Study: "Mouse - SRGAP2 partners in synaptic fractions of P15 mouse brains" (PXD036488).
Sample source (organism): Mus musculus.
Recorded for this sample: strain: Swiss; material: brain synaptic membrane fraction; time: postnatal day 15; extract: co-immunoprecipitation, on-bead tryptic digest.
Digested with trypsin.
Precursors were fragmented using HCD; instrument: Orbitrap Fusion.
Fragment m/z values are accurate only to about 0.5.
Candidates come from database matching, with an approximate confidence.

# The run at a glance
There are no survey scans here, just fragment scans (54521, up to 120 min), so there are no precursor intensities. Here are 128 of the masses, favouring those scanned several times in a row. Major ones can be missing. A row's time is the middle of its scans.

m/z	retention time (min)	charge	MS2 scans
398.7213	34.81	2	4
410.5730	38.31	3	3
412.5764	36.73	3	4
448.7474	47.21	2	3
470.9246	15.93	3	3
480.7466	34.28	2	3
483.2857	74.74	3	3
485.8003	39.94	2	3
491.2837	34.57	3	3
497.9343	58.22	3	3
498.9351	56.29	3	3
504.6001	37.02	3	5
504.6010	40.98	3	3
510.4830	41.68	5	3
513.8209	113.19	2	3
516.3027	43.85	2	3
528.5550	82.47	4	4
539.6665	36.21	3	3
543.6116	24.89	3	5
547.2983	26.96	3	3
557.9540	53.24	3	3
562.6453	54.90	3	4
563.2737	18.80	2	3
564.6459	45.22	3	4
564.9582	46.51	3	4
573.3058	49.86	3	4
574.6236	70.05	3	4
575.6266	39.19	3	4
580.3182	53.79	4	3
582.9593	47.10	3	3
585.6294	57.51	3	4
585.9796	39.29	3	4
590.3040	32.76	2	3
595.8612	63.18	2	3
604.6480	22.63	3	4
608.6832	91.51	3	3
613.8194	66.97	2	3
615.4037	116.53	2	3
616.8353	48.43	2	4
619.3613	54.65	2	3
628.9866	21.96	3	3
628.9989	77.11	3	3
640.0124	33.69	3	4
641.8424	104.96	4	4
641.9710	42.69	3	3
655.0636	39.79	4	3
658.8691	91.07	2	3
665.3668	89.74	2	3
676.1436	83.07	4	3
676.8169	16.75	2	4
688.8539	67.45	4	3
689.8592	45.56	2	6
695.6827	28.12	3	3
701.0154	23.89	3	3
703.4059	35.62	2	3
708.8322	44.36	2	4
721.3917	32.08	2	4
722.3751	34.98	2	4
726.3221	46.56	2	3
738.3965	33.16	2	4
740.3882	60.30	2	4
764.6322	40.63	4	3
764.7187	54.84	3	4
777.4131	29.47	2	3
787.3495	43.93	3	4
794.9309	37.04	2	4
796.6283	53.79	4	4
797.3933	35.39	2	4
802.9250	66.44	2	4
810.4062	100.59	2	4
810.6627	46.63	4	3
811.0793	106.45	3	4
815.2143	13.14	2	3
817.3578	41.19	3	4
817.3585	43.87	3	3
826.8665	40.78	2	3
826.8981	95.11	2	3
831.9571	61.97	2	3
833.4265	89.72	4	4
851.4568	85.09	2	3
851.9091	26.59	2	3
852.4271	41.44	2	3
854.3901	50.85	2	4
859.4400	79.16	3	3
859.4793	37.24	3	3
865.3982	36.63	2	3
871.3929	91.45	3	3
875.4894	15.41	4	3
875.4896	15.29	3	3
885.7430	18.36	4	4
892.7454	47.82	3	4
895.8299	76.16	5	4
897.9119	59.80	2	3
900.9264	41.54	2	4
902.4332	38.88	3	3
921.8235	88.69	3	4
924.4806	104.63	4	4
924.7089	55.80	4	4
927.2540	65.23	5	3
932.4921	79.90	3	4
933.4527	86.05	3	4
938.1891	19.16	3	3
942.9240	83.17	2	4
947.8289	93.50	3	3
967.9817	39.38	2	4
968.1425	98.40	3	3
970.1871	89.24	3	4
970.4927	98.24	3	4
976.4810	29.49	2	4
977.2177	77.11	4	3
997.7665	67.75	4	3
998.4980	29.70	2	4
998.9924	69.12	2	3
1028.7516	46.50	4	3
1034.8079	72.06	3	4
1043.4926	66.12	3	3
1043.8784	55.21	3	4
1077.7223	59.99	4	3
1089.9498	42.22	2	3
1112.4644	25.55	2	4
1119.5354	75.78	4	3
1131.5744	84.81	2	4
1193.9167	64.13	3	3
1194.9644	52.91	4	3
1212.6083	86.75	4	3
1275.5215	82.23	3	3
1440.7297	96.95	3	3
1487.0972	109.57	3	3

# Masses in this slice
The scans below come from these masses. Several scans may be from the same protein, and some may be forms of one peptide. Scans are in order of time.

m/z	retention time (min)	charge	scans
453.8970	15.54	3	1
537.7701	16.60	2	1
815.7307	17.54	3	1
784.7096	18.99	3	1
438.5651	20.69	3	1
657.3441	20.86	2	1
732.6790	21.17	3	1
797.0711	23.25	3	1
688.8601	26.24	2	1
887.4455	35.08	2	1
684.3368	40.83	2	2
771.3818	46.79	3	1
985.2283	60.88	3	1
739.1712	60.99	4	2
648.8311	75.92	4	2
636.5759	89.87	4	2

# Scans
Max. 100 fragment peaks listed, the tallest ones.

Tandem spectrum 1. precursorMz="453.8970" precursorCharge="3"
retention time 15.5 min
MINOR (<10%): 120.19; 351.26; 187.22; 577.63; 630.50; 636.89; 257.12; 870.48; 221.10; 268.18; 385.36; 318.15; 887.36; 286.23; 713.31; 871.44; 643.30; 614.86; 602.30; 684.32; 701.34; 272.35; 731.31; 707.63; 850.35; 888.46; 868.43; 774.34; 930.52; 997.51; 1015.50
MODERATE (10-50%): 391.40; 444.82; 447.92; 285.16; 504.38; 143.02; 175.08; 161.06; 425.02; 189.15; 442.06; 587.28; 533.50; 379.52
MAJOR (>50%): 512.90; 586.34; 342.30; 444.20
Fragment matches:
- 175.08: y1
- 701.34: y5
- 351.26: y5(2+)
- 887.36: y7
- 444.20: y7(2+)
- 512.90: y8(2+)
- 586.34: y9(2+)
- 391.40: y9(3+)
- 636.89: y10(2+)
- 425.02: y10(3+)
- 189.15: b2
- 684.32: y5-NH3
- 870.48: y7-NH3
- 318.15: b3-H2O
- 161.06: a2
- 342.30: y8(3+) or y5-H2O(2+)
- 577.63: y9-H2O(2+) or y9-NH3(2+)
- 447.92: precursor-H2O(3+)
- 120.19: imm. F
- 871.44: y7-NH3 isotope
- 888.46: y7 isotope
Proposed sequence: STFHGEQLRER
Confidence: confident
From: Serine/threonine-protein kinase MARK1 (Mark1, Q8VHJ5)

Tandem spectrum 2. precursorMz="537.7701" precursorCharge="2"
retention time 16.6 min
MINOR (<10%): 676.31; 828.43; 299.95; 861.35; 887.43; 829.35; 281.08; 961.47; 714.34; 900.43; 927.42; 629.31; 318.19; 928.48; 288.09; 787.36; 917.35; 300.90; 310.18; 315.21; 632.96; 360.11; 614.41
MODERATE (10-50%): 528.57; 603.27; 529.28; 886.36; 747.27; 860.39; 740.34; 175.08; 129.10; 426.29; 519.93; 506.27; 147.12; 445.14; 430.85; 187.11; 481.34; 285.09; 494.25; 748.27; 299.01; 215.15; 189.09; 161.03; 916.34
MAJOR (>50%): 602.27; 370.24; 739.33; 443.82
Compared with scan 1, the neutral mass is about 285.14 Da lighter. Shared peaks include that scan's b2 and y1. Moved by the same mass, divided by the ion's charge: scan 1's y7 to 602.27 (y5 here), y8(2+) to 370.24 (y6(2+) here), y9(2+) to 443.82 (y7(2+) here), y10(2+) to 494.25 (y8(2+) here).
Fragment matches:
- 175.08: y1
- 288.09: y2
- 602.27: y5
- 739.33: y6
- 370.24: y6(2+)
- 886.36: y7
- 443.82: y7(2+)
- 494.25: y8(2+)
- 189.09: b2
- 787.36: b7
- 900.43: b8
- 318.19: b3-H2O
- 161.03: a2
- 445.14: a4
- 528.57: precursor-H2O(2+)
- 603.27: y5 isotope
- 740.34: y6 isotope
- 887.43: y7 isotope
Proposed sequence: STFHGEQLR
Confidence: confident
From: Serine/threonine-protein kinase MARK1 (Mark1, Q8VHJ5)

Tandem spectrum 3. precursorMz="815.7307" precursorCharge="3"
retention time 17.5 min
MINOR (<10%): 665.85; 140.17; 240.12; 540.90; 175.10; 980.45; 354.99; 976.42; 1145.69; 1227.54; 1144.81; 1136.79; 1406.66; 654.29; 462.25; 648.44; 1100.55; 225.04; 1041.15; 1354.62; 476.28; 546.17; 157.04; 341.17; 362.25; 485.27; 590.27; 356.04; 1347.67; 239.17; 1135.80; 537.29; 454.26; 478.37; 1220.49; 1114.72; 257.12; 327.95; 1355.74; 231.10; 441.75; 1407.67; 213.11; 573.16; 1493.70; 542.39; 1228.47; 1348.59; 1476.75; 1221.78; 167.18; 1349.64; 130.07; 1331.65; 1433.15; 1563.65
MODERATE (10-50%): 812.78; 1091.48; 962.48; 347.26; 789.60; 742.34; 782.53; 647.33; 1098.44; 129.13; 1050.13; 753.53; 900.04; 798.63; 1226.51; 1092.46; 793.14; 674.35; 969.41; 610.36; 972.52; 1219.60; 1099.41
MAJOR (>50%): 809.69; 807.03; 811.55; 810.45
Fragment matches:
- 175.10: y1
- 347.26: y3
- 462.25: y4
- 590.27: y5
- 647.33: y6
- 962.48: y8
- 1091.48: y9
- 546.17: y9(2+)
- 1219.60: y10
- 610.36: y10(2+)
- 1347.67: y11
- 674.35: y11(2+)
- 1476.75: y12
- 1563.65: y13
- 782.53: y13(2+)
- 654.29: b6
- 753.53: b7
- 441.75: b8(2+)
- 969.41: b9
- 485.27: b9(2+)
- 1098.44: b10
- 1226.51: b11
- 1354.62: b12
- 742.34: b13(2+)
- 807.03: b14(2+)
- 900.04: b15(2+)
- 1050.13: b18(2+)
- 157.04: y1-H2O
- 540.90: b10-H2O(2+)
- 1041.15: b18-H2O(2+)
- 129.13: a1
- 809.69: precursor-H2O(3+)
- 648.44: y6 isotope
- 1092.46: y9 isotope
- 1099.41: b10 isotope
- 1220.49: y10 isotope
- 1227.54: b11 isotope
- 1348.59: y11 isotope
- 1355.74: b12 isotope
Proposed sequence: RPQANSVESEQKEEWGKDTAR
Confidence: confident
From: Serine/threonine-protein kinase MARK1 (Mark1, Q8VHJ5)

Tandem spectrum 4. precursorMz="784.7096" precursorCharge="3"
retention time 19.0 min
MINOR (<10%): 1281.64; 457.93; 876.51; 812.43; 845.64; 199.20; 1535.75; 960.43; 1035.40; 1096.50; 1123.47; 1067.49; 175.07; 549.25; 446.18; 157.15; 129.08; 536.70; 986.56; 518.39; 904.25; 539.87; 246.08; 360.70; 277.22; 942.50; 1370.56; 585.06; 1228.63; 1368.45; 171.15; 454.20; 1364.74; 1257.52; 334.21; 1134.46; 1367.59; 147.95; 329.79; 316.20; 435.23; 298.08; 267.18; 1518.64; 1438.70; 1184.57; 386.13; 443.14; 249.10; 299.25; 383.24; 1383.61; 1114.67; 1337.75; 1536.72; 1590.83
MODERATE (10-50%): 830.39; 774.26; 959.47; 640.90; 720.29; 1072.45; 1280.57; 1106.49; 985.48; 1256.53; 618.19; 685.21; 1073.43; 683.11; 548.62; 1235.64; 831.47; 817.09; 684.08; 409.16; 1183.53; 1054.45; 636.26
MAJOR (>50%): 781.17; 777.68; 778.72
Fragment matches:
- 175.07: y1
- 246.08: y2
- 383.24: y3
- 454.20: y4
- 830.39: y8
- 959.47: y9
- 1096.50: y10
- 548.62: y10(2+)
- 1183.53: y11
- 1280.57: y12
- 640.90: y12(2+)
- 1367.59: y13
- 1438.70: y14
- 1535.75: y15
- 817.09: y16(2+)
- 845.64: y17(2+)
- 386.13: b4
- 549.25: b5
- 720.29: b7
- 360.70: b7(2+)
- 409.16: b8(2+)
- 457.93: b9(2+)
- 985.48: b10
- 1072.45: b11
- 536.70: b11(2+)
- 1256.53: b13
- 876.51: b18(2+)
- 157.15: y1-H2O
- 942.50: y9-NH3
- 1518.64: y15-NH3
- 298.08: b3-NH3
- 129.08: a1
- 812.43: b16(2+) or y8-H2O
- 1054.45: b11-H2O or b21(2+)
- 831.47: y8 isotope
- 960.43: y9 isotope
- 986.56: b10 isotope
- 1073.43: b11 isotope
- 1184.57: y11 isotope
- 1257.52: b13 isotope
- 1281.64: y12 isotope
- 1536.72: y15 isotope
Proposed sequence: RSAAYNGPPASPSHETGAFAHAR
Confidence: confident
From: Serine/threonine-protein kinase MARK1 (Mark1, Q8VHJ5)

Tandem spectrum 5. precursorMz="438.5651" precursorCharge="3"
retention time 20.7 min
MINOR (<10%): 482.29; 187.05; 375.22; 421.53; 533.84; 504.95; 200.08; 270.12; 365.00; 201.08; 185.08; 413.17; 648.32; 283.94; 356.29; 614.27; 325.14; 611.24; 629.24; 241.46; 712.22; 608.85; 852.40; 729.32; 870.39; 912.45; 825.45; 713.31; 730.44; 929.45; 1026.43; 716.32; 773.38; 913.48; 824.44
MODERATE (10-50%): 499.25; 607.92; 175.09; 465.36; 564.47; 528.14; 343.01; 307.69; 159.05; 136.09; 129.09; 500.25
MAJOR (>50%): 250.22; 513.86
Fragment matches:
- 175.09: y1
- 499.25: y4
- 250.22: y4(2+)
- 614.27: y5
- 307.69: y5(2+)
- 729.32: y6
- 365.00: y6(2+)
- 421.53: y7(2+)
- 929.45: y8
- 465.36: y8(2+)
- 1026.43: y9
- 513.86: y9(2+)
- 343.01: y9(3+)
- 564.47: y10(2+)
- 607.92: y11(2+)
- 187.05: b2
- 912.45: b9
- 482.29: y4-NH3
- 712.22: y6-NH3
- 356.29: y6-H2O(2+)
- 825.45: y7-NH3
- 504.95: y9-H2O(2+)
- 270.12: b3-H2O
- 159.05: a2
- 500.25: y4 isotope
- 913.48: b9 isotope
Proposed sequence: VSTPSLDDPARR
Confidence: confident
From: Phospholipid phosphatase-related protein type 3 (Plppr3, Q7TPB0)

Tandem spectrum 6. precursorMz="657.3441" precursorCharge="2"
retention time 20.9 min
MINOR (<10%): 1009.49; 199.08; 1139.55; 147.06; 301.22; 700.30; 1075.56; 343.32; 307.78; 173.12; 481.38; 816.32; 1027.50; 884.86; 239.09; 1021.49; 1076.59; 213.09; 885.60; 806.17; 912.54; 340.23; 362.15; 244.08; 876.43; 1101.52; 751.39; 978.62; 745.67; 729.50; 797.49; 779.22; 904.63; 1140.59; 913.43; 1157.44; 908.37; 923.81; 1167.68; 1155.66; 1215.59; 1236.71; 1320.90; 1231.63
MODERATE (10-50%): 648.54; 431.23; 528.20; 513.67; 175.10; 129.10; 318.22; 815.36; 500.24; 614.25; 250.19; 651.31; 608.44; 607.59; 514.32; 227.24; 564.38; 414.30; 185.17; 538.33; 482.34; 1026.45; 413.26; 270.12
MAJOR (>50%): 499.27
The same neutral mass as scan 5, in a different charge state and at about the same time. Shared peaks include that scan's y1, y4, y5, y9, y9(2+) and y10(2+).
Fragment matches:
- 175.10: y1
- 499.27: y4
- 614.25: y5
- 1026.45: y9
- 513.67: y9(2+)
- 564.38: y10(2+)
- 700.30: b7
- 815.36: b8
- 1139.55: b11
- 482.34: y4-NH3
- 1009.49: y9-NH3
- 270.12: b3-H2O
- 648.54: precursor-H2O(2+)
- 500.24: y4 isotope
- 816.32: b8 isotope
- 1027.50: y9 isotope
- 1140.59: b11 isotope
Proposed sequence: VSTPSLDDPARR
Confidence: confident
From: Phospholipid phosphatase-related protein type 3 (Plppr3, Q7TPB0)

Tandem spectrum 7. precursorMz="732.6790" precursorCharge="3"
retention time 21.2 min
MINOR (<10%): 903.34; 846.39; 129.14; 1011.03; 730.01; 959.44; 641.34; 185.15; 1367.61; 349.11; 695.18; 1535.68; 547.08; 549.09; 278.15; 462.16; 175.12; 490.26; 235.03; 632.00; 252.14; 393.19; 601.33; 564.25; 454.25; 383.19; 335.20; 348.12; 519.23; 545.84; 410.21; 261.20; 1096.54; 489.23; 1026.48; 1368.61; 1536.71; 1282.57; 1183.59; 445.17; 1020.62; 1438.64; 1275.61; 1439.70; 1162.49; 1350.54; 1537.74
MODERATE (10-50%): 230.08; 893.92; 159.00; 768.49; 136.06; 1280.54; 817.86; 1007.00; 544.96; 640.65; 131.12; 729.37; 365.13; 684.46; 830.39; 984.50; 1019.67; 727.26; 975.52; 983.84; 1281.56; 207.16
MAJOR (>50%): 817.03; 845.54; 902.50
Against scan 4, the neutral mass is about 156.09 Da lighter. Recurring here: that scan's y11, y12, y12(2+), y13, y14, y15, y16(2+) and y17(2+). Shifted by that mass: that scan's b4 to 230.08 (b3 here), b5 to 393.19 (b4 here), b7 to 564.25 (b6 here).
Fragment matches:
- 175.12: y1
- 383.19: y3
- 454.25: y4
- 601.33: y5
- 729.37: y7
- 830.39: y8
- 959.44: y9
- 1096.54: y10
- 1183.59: y11
- 1280.54: y12
- 640.65: y12(2+)
- 1367.61: y13
- 684.46: y13(2+)
- 1438.64: y14
- 1535.68: y15
- 768.49: y15(2+)
- 817.03: y16(2+)
- 544.96: y16(3+)
- 845.54: y17(2+)
- 902.50: y18(2+)
- 983.84: y19(2+)
- 1019.67: y20(2+)
- 159.00: b2
- 230.08: b3
- 393.19: b4
- 564.25: b6
- 489.23: b5-H2O
- 490.26: b5-NH3
- 131.12: a2
- 893.92: y18-NH3(2+) or y18-H2O(2+)
- 136.06: imm. Y
- 1281.56: y12 isotope
- 1368.61: y13 isotope
- 1439.70: y14 isotope
- 1536.71: y15 isotope
Proposed sequence: SAAYNGPPASPSHETGAFAHAR
Confidence: confident
From: Serine/threonine-protein kinase MARK1 (Mark1, Q8VHJ5)

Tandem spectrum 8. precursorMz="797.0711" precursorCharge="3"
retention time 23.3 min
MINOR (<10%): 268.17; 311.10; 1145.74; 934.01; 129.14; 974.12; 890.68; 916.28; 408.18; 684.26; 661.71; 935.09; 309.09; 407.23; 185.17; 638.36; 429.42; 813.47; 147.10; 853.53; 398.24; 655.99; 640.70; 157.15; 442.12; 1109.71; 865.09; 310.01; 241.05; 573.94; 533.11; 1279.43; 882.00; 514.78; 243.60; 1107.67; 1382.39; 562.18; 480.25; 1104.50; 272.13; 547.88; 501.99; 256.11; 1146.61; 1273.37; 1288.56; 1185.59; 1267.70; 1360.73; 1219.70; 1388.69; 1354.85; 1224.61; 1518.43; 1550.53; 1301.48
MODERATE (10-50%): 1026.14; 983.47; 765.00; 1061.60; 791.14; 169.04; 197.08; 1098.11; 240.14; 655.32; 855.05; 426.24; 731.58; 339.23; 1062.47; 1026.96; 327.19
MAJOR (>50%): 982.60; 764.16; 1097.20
Fragment matches:
- 272.13: y2
- 813.47: y6
- 407.23: y6(2+)
- 855.05: y15(2+)
- 890.68: y16(2+)
- 934.01: y17(2+)
- 982.60: y18(2+)
- 655.32: y18(3+)
- 1026.14: y19(2+)
- 1061.60: y20(2+)
- 1097.20: y21(2+)
- 1145.74: y22(2+)
- 764.16: y22(3+)
- 197.08: b2
- 268.17: b3
- 339.23: b4
- 426.24: b5
- 731.58: b16(2+)
- 157.15: y1-H2O
- 408.18: b5-H2O
- 169.04: a2
- 240.14: a3
- 311.10: a4
- 791.14: precursor-H2O(3+)
Proposed sequence: VPAASPSAHSISASTPDRTHFPR
Confidence: confident
From: a variant or close relative of Serine/threonine-protein kinase MARK1 (Mark1, Q8VHJ5)

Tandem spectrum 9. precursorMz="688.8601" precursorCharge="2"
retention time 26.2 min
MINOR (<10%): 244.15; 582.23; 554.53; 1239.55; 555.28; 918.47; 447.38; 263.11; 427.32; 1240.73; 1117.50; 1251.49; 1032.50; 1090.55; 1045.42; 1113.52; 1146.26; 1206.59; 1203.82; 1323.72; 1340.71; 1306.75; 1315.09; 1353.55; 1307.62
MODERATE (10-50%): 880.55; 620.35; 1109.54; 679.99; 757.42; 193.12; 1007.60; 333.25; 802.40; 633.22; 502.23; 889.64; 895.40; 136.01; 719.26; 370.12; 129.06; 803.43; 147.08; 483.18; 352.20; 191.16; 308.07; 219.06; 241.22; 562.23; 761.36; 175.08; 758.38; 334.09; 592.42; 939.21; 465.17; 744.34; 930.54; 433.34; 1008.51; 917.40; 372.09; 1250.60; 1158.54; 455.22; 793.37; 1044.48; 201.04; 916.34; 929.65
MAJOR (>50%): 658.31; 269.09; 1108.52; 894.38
Fragment matches:
- 175.08: y1
- 333.25: y3
- 658.31: y6
- 757.42: y7
- 894.38: y8
- 1007.60: y9
- 1108.52: y10
- 1239.55: y11
- 269.09: b2
- 370.12: b3
- 483.18: b4
- 620.35: b5
- 719.26: b6
- 929.65: b8
- 1044.48: b9
- 244.15: y2-H2O
- 1090.55: y10-H2O
- 352.20: b3-H2O
- 465.17: b4-H2O
- 241.22: a2
- 455.22: a4
- 592.42: a5
- 679.99: precursor-H2O(2+)
- 758.38: y7 isotope
- 895.40: y8 isotope
- 1008.51: y9 isotope
- 1045.42: b9 isotope
- 1109.54: y10 isotope
- 1240.73: y11 isotope
Proposed sequence: HMTIHVPLDASR
Confidence: confident
From: Phospholipid phosphatase-related protein type 3 (Plppr3, Q7TPB0)

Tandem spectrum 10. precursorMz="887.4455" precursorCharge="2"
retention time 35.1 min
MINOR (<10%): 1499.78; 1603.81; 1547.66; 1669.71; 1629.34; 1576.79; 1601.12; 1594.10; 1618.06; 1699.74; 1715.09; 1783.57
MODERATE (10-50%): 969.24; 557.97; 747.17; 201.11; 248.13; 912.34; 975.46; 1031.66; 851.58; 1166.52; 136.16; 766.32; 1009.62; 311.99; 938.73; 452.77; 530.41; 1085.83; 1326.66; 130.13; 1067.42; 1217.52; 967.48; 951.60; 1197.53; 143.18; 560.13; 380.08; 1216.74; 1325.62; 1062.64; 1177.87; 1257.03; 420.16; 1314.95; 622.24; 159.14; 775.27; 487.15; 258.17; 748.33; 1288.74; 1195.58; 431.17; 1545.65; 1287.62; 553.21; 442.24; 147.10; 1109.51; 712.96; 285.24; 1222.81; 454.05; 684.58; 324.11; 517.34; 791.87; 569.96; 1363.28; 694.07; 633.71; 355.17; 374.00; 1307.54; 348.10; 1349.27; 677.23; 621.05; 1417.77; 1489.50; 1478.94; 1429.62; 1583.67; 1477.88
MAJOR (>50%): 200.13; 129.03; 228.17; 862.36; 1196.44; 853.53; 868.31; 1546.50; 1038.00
Fragment matches:
- 147.10: y1
- 248.13: y2
- 862.36: y8
- 975.46: y9
- 1062.64: y10
- 1287.62: y13
- 712.96: y14(2+)
- 487.15: b4
- 912.34: b9
- 129.03: y1-H2O
- 136.16: imm. Y
Proposed sequence: FSDHAGPSIPPAVSYTK
Confidence: confident
From: Serine/threonine-protein kinase MARK1 (Mark1, Q8VHJ5)

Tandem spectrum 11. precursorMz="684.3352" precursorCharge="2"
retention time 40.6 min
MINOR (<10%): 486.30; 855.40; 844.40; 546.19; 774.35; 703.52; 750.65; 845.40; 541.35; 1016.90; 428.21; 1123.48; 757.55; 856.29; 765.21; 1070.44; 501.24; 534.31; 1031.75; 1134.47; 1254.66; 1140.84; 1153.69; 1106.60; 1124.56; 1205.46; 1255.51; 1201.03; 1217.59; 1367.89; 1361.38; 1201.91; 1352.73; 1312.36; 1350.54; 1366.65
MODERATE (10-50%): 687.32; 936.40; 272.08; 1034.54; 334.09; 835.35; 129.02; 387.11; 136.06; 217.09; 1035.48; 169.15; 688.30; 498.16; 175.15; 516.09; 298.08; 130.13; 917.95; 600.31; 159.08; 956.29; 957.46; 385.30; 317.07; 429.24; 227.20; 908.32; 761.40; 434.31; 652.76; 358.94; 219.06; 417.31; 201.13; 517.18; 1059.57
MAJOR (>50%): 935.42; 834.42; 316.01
Fragment matches:
- 175.15: y1
- 272.08: y2
- 385.30: y3
- 486.30: y4
- 600.31: y5
- 687.32: y6
- 834.42: y7
- 935.42: y8
- 1034.54: y9
- 334.09: b3
- 534.31: b5
- 169.15: b2-H2O
- 316.01: b3-H2O
- 516.09: b5-H2O
- 159.08: a2
- 688.30: y6 isotope
- 835.35: y7 isotope
- 936.40: y8 isotope
- 1035.48: y9 isotope
Proposed sequence: EGM[Oxidation]VTFSNTLPR
Confidence: confident
From: Phospholipid phosphatase-related protein type 3 (Plppr3, Q7TPB0)

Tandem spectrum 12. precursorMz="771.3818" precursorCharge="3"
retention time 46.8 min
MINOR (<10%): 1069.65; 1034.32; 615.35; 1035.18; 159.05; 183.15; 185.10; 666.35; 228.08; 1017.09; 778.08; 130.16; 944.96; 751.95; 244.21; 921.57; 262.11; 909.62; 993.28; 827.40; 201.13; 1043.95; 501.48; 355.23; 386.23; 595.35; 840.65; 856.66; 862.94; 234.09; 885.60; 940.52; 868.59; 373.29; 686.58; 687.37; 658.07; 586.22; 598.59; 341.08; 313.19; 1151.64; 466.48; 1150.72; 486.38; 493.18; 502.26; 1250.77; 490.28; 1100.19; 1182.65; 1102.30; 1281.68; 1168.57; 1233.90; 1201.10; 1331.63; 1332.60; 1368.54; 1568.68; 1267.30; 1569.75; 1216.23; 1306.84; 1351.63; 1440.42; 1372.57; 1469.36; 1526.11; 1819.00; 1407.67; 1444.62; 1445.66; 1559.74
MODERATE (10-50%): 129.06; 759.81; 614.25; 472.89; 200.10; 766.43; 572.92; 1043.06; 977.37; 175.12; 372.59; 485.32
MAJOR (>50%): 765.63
Fragment matches:
- 175.12: y1
- 372.59: y5(2+)
- 472.89: y7(2+)
- 572.92: y9(2+)
- 1372.57: y11
- 1043.06: y18(2+)
- 228.08: b2
- 940.52: b9
- 1168.57: b11
- 1368.54: b13
- 1568.68: b15
- 1819.00: b17
- 1069.65: b19(2+)
- 313.19: y2-H2O
- 200.10: a2
- 977.37: y16-H2O(2+) or y16-NH3(2+)
- 1034.32: y18-H2O(2+) or y18-NH3(2+)
- 765.63: precursor-H2O(3+)
- 1569.75: b15 isotope
Proposed sequence: QVGGLAEREVEAEAESYYRR
Confidence: fairly confident
From: Phospholipid phosphatase-related protein type 3 (Plppr3, Q7TPB0)

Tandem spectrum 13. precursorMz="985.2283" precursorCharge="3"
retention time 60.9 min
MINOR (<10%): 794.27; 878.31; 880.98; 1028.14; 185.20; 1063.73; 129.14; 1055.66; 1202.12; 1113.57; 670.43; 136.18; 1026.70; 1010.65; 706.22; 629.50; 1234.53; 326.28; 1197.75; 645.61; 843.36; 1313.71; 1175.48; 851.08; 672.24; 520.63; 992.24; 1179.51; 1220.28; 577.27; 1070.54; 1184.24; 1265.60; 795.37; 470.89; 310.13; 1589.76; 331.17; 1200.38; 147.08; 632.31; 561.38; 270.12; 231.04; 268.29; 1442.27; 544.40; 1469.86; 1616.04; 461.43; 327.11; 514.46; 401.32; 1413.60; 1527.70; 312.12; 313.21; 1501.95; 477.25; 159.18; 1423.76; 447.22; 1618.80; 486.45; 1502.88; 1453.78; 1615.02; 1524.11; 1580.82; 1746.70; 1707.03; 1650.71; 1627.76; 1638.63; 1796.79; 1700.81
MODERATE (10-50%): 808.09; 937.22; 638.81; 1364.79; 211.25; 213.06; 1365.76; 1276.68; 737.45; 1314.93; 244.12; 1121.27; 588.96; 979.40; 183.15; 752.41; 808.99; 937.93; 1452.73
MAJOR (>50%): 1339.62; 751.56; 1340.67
Fragment matches:
- 147.08: y1
- 244.12: y2
- 331.17: y3
- 1113.57: y12
- 1339.62: y14
- 670.43: y14(2+)
- 1452.73: y15
- 1589.76: y16
- 1314.93: y26(2+)
- 213.06: b2
- 326.28: b3
- 1055.66: b10
- 1364.79: b13
- 1501.95: b14
- 751.56: b14(2+)
- 1615.02: b15
- 808.09: b15(2+)
- 1063.73: b20(2+)
- 129.14: y1-H2O
- 185.20: a2
- 979.40: precursor-H2O(3+)
- 1340.67: y14 isotope
- 1365.76: b13 isotope
- 1453.78: y15 isotope
- 1502.88: b14 isotope
Proposed sequence: VILPPRPGPQPLVHIPEEGVQAGAGLSPK
Confidence: confident
From: Phospholipid phosphatase-related protein type 3 (Plppr3, Q7TPB0)

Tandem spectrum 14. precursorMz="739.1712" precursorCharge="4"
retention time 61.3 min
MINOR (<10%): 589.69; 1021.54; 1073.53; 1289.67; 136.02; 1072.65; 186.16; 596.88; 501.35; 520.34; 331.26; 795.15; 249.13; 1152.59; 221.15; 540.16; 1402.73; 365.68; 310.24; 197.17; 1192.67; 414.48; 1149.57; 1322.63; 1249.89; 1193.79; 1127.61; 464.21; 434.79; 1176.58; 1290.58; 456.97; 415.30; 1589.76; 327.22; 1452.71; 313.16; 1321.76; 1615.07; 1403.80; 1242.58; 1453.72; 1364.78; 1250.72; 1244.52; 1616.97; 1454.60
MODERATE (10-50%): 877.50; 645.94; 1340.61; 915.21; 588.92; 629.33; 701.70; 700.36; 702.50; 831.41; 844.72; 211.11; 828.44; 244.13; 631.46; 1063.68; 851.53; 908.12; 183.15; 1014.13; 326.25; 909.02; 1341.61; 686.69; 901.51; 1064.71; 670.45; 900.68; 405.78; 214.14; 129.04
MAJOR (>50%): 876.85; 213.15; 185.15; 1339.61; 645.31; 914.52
The same neutral mass as scan 13, at another charge and at about the same time. Shared peaks include scan 13's b15, b20(2+), y2, y3, y14, y14(2+), y15 and y16.
Fragment matches:
- 244.13: y2
- 331.26: y3
- 501.35: y5
- 629.33: y7
- 700.36: y8
- 828.44: y9
- 1242.58: y13
- 1339.61: y14
- 670.45: y14(2+)
- 1452.71: y15
- 1589.76: y16
- 901.51: y18(2+)
- 876.85: y26(3+)
- 914.52: y27(3+)
- 213.15: b2
- 326.25: b3
- 520.34: b5
- 1152.59: b11
- 1364.78: b13
- 1615.07: b15
- 1063.68: b20(2+)
- 1127.61: b21(2+)
- 129.04: y1-H2O
- 313.16: y3-H2O
- 1322.63: y14-NH3
- 185.15: a2
- 844.72: y25(3+) or y17(2+)
- 1014.13: y20(2+) or b19(2+)
- 1340.61: y14 isotope
- 1453.72: y15 isotope
Proposed sequence: VILPPRPGPQPLVHIPEEGVQAGAGLSPK
Confidence: confident
From: Phospholipid phosphatase-related protein type 3 (Plppr3, Q7TPB0)

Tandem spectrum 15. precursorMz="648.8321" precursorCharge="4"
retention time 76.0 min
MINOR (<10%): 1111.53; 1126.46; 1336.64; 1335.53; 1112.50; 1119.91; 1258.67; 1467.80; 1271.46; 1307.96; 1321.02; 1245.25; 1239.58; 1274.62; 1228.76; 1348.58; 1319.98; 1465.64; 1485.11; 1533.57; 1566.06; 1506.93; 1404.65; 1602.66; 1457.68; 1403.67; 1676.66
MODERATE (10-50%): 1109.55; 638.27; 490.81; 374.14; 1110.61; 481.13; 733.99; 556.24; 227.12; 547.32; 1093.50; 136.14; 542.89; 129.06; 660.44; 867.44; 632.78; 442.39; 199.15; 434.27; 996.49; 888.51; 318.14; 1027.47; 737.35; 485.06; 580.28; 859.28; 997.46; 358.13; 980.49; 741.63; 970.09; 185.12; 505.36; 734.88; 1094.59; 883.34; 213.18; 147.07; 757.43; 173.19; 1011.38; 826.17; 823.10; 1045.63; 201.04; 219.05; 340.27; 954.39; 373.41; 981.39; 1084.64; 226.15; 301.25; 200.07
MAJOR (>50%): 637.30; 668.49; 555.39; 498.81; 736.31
Fragment matches:
- 147.07: y1
- 318.14: y3
- 481.13: y4
- 580.28: y5
- 637.30: y6
- 736.31: y7
- 883.34: y8
- 442.39: y8(2+)
- 1027.47: y10
- 1126.46: y11
- 867.44: b7
- 434.27: b7(2+)
- 980.49: b8
- 490.81: b8(2+)
- 1093.50: b9
- 547.32: b9(2+)
- 660.44: b11(2+)
- 733.99: b12(2+)
- 129.06: y1-H2O
- 136.14: imm. Y
- 638.27: y6 isotope
- 737.35: y7 isotope
- 981.39: b8 isotope
- 1094.59: b9 isotope
Proposed sequence: THLRDMIILPEM[Oxidation]VGSM[Oxidation]VGVYNGK
Confidence: fairly confident
Other contenders: THLRDM[Oxidation]IILPEM[Oxidation]VGSMVGVYNGK (doubtful)
Positional isomers that this scan does not fully resolve.
From: Small ribosomal subunit protein uS19 (Rps15, P62843)

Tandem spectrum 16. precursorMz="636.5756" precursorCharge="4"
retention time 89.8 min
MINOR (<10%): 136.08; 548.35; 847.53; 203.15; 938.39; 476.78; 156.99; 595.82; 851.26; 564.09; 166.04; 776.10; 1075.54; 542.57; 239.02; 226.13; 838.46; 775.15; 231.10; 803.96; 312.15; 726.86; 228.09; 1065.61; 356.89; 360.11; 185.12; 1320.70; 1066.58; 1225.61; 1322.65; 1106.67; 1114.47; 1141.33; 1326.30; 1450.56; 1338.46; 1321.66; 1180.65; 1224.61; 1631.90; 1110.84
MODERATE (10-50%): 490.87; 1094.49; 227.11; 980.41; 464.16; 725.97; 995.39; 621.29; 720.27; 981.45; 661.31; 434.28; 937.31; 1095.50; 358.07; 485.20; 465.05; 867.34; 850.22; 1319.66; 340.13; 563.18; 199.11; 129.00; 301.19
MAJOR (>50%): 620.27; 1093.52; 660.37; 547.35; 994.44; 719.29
Against scan 15, this peptide measures about 49.03 Da lighter. Recurring here: scan 15's b7, b7(2+), b8, b8(2+) and b11(2+).
Fragment matches:
- 301.19: y3
- 464.16: y4
- 563.18: y5
- 620.27: y6
- 719.29: y7
- 360.11: y7(2+)
- 850.22: y8
- 937.31: y9
- 994.44: y10
- 1224.61: y12
- 1450.56: y14
- 239.02: b2
- 312.15: b5(2+)
- 867.34: b7
- 434.28: b7(2+)
- 980.41: b8
- 490.87: b8(2+)
- 595.82: b10(2+)
- 1319.66: b11
- 660.37: b11(2+)
- 803.96: b14(2+)
- 847.53: b15(2+)
- 129.00: y1-H2O
- 1075.54: b9-H2O
- 838.46: b15-H2O(2+)
- 1065.61: a9
- 547.35: y11(2+) or b9(2+)
- 725.97: b12(2+) or y14(2+)
- 1093.52: b9 or y11
- 136.08: imm. Y
- 465.05: y4 isotope
- 621.29: y6 isotope
- 720.27: y7 isotope
- 851.26: y8 isotope
- 938.39: y9 isotope
- 981.45: b8 isotope
- 995.39: y10 isotope
- 1320.70: b11 isotope
Proposed sequence: THLRDMIILPEMVGSMVGVYN[Ammonia-loss]GK
Confidence: leaning
From: Small ribosomal subunit protein uS19 (Rps15, P62843), if the peptide is right

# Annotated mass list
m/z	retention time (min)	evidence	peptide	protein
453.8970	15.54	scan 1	STFHGEQLRER	Mark1
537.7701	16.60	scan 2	STFHGEQLR	Mark1
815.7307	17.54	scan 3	RPQANSVESEQKEEWGKDTAR	Mark1
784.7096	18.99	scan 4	RSAAYNGPPASPSHETGAFAHAR	Mark1
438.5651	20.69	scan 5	VSTPSLDDPARR	Plppr3
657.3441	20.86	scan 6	VSTPSLDDPARR	Plppr3
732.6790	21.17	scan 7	SAAYNGPPASPSHETGAFAHAR	Mark1
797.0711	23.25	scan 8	VPAASPSAHSISASTPDRTHFPR	a variant or close relative of Mark1
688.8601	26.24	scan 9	HMTIHVPLDASR	Plppr3
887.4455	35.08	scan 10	FSDHAGPSIPPAVSYTK	Mark1
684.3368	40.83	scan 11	EGM[Oxidation]VTFSNTLPR	Plppr3
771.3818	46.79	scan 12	QVGGLAEREVEAEAESYYRR	Plppr3
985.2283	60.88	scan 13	VILPPRPGPQPLVHIPEEGVQAGAGLSPK	Plppr3
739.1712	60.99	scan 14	VILPPRPGPQPLVHIPEEGVQAGAGLSPK	Plppr3
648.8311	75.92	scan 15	THLRDMIILPEM[Oxidation]VGSM[Oxidation]VGVYNGK (site uncertain)	Rps15
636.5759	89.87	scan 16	THLRDMIILPEMVGSMVGVYN[Ammonia-loss]GK (uncertain)	Rps15, if the peptide is right

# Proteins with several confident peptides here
- Scans 1, 2, 3, 4, 7, 8 and 10: 7 peptides of Serine/threonine-protein kinase MARK1 (Mark1, Q8VHJ5) or of its close relatives.
- Scans 5, 6, 9, 11, 12, 13 and 14: 5 peptides of Phospholipid phosphatase-related protein type 3 (Plppr3, Q7TPB0). These scans cover residues 366-401, 479-507 and 689-708 of its 716 residues.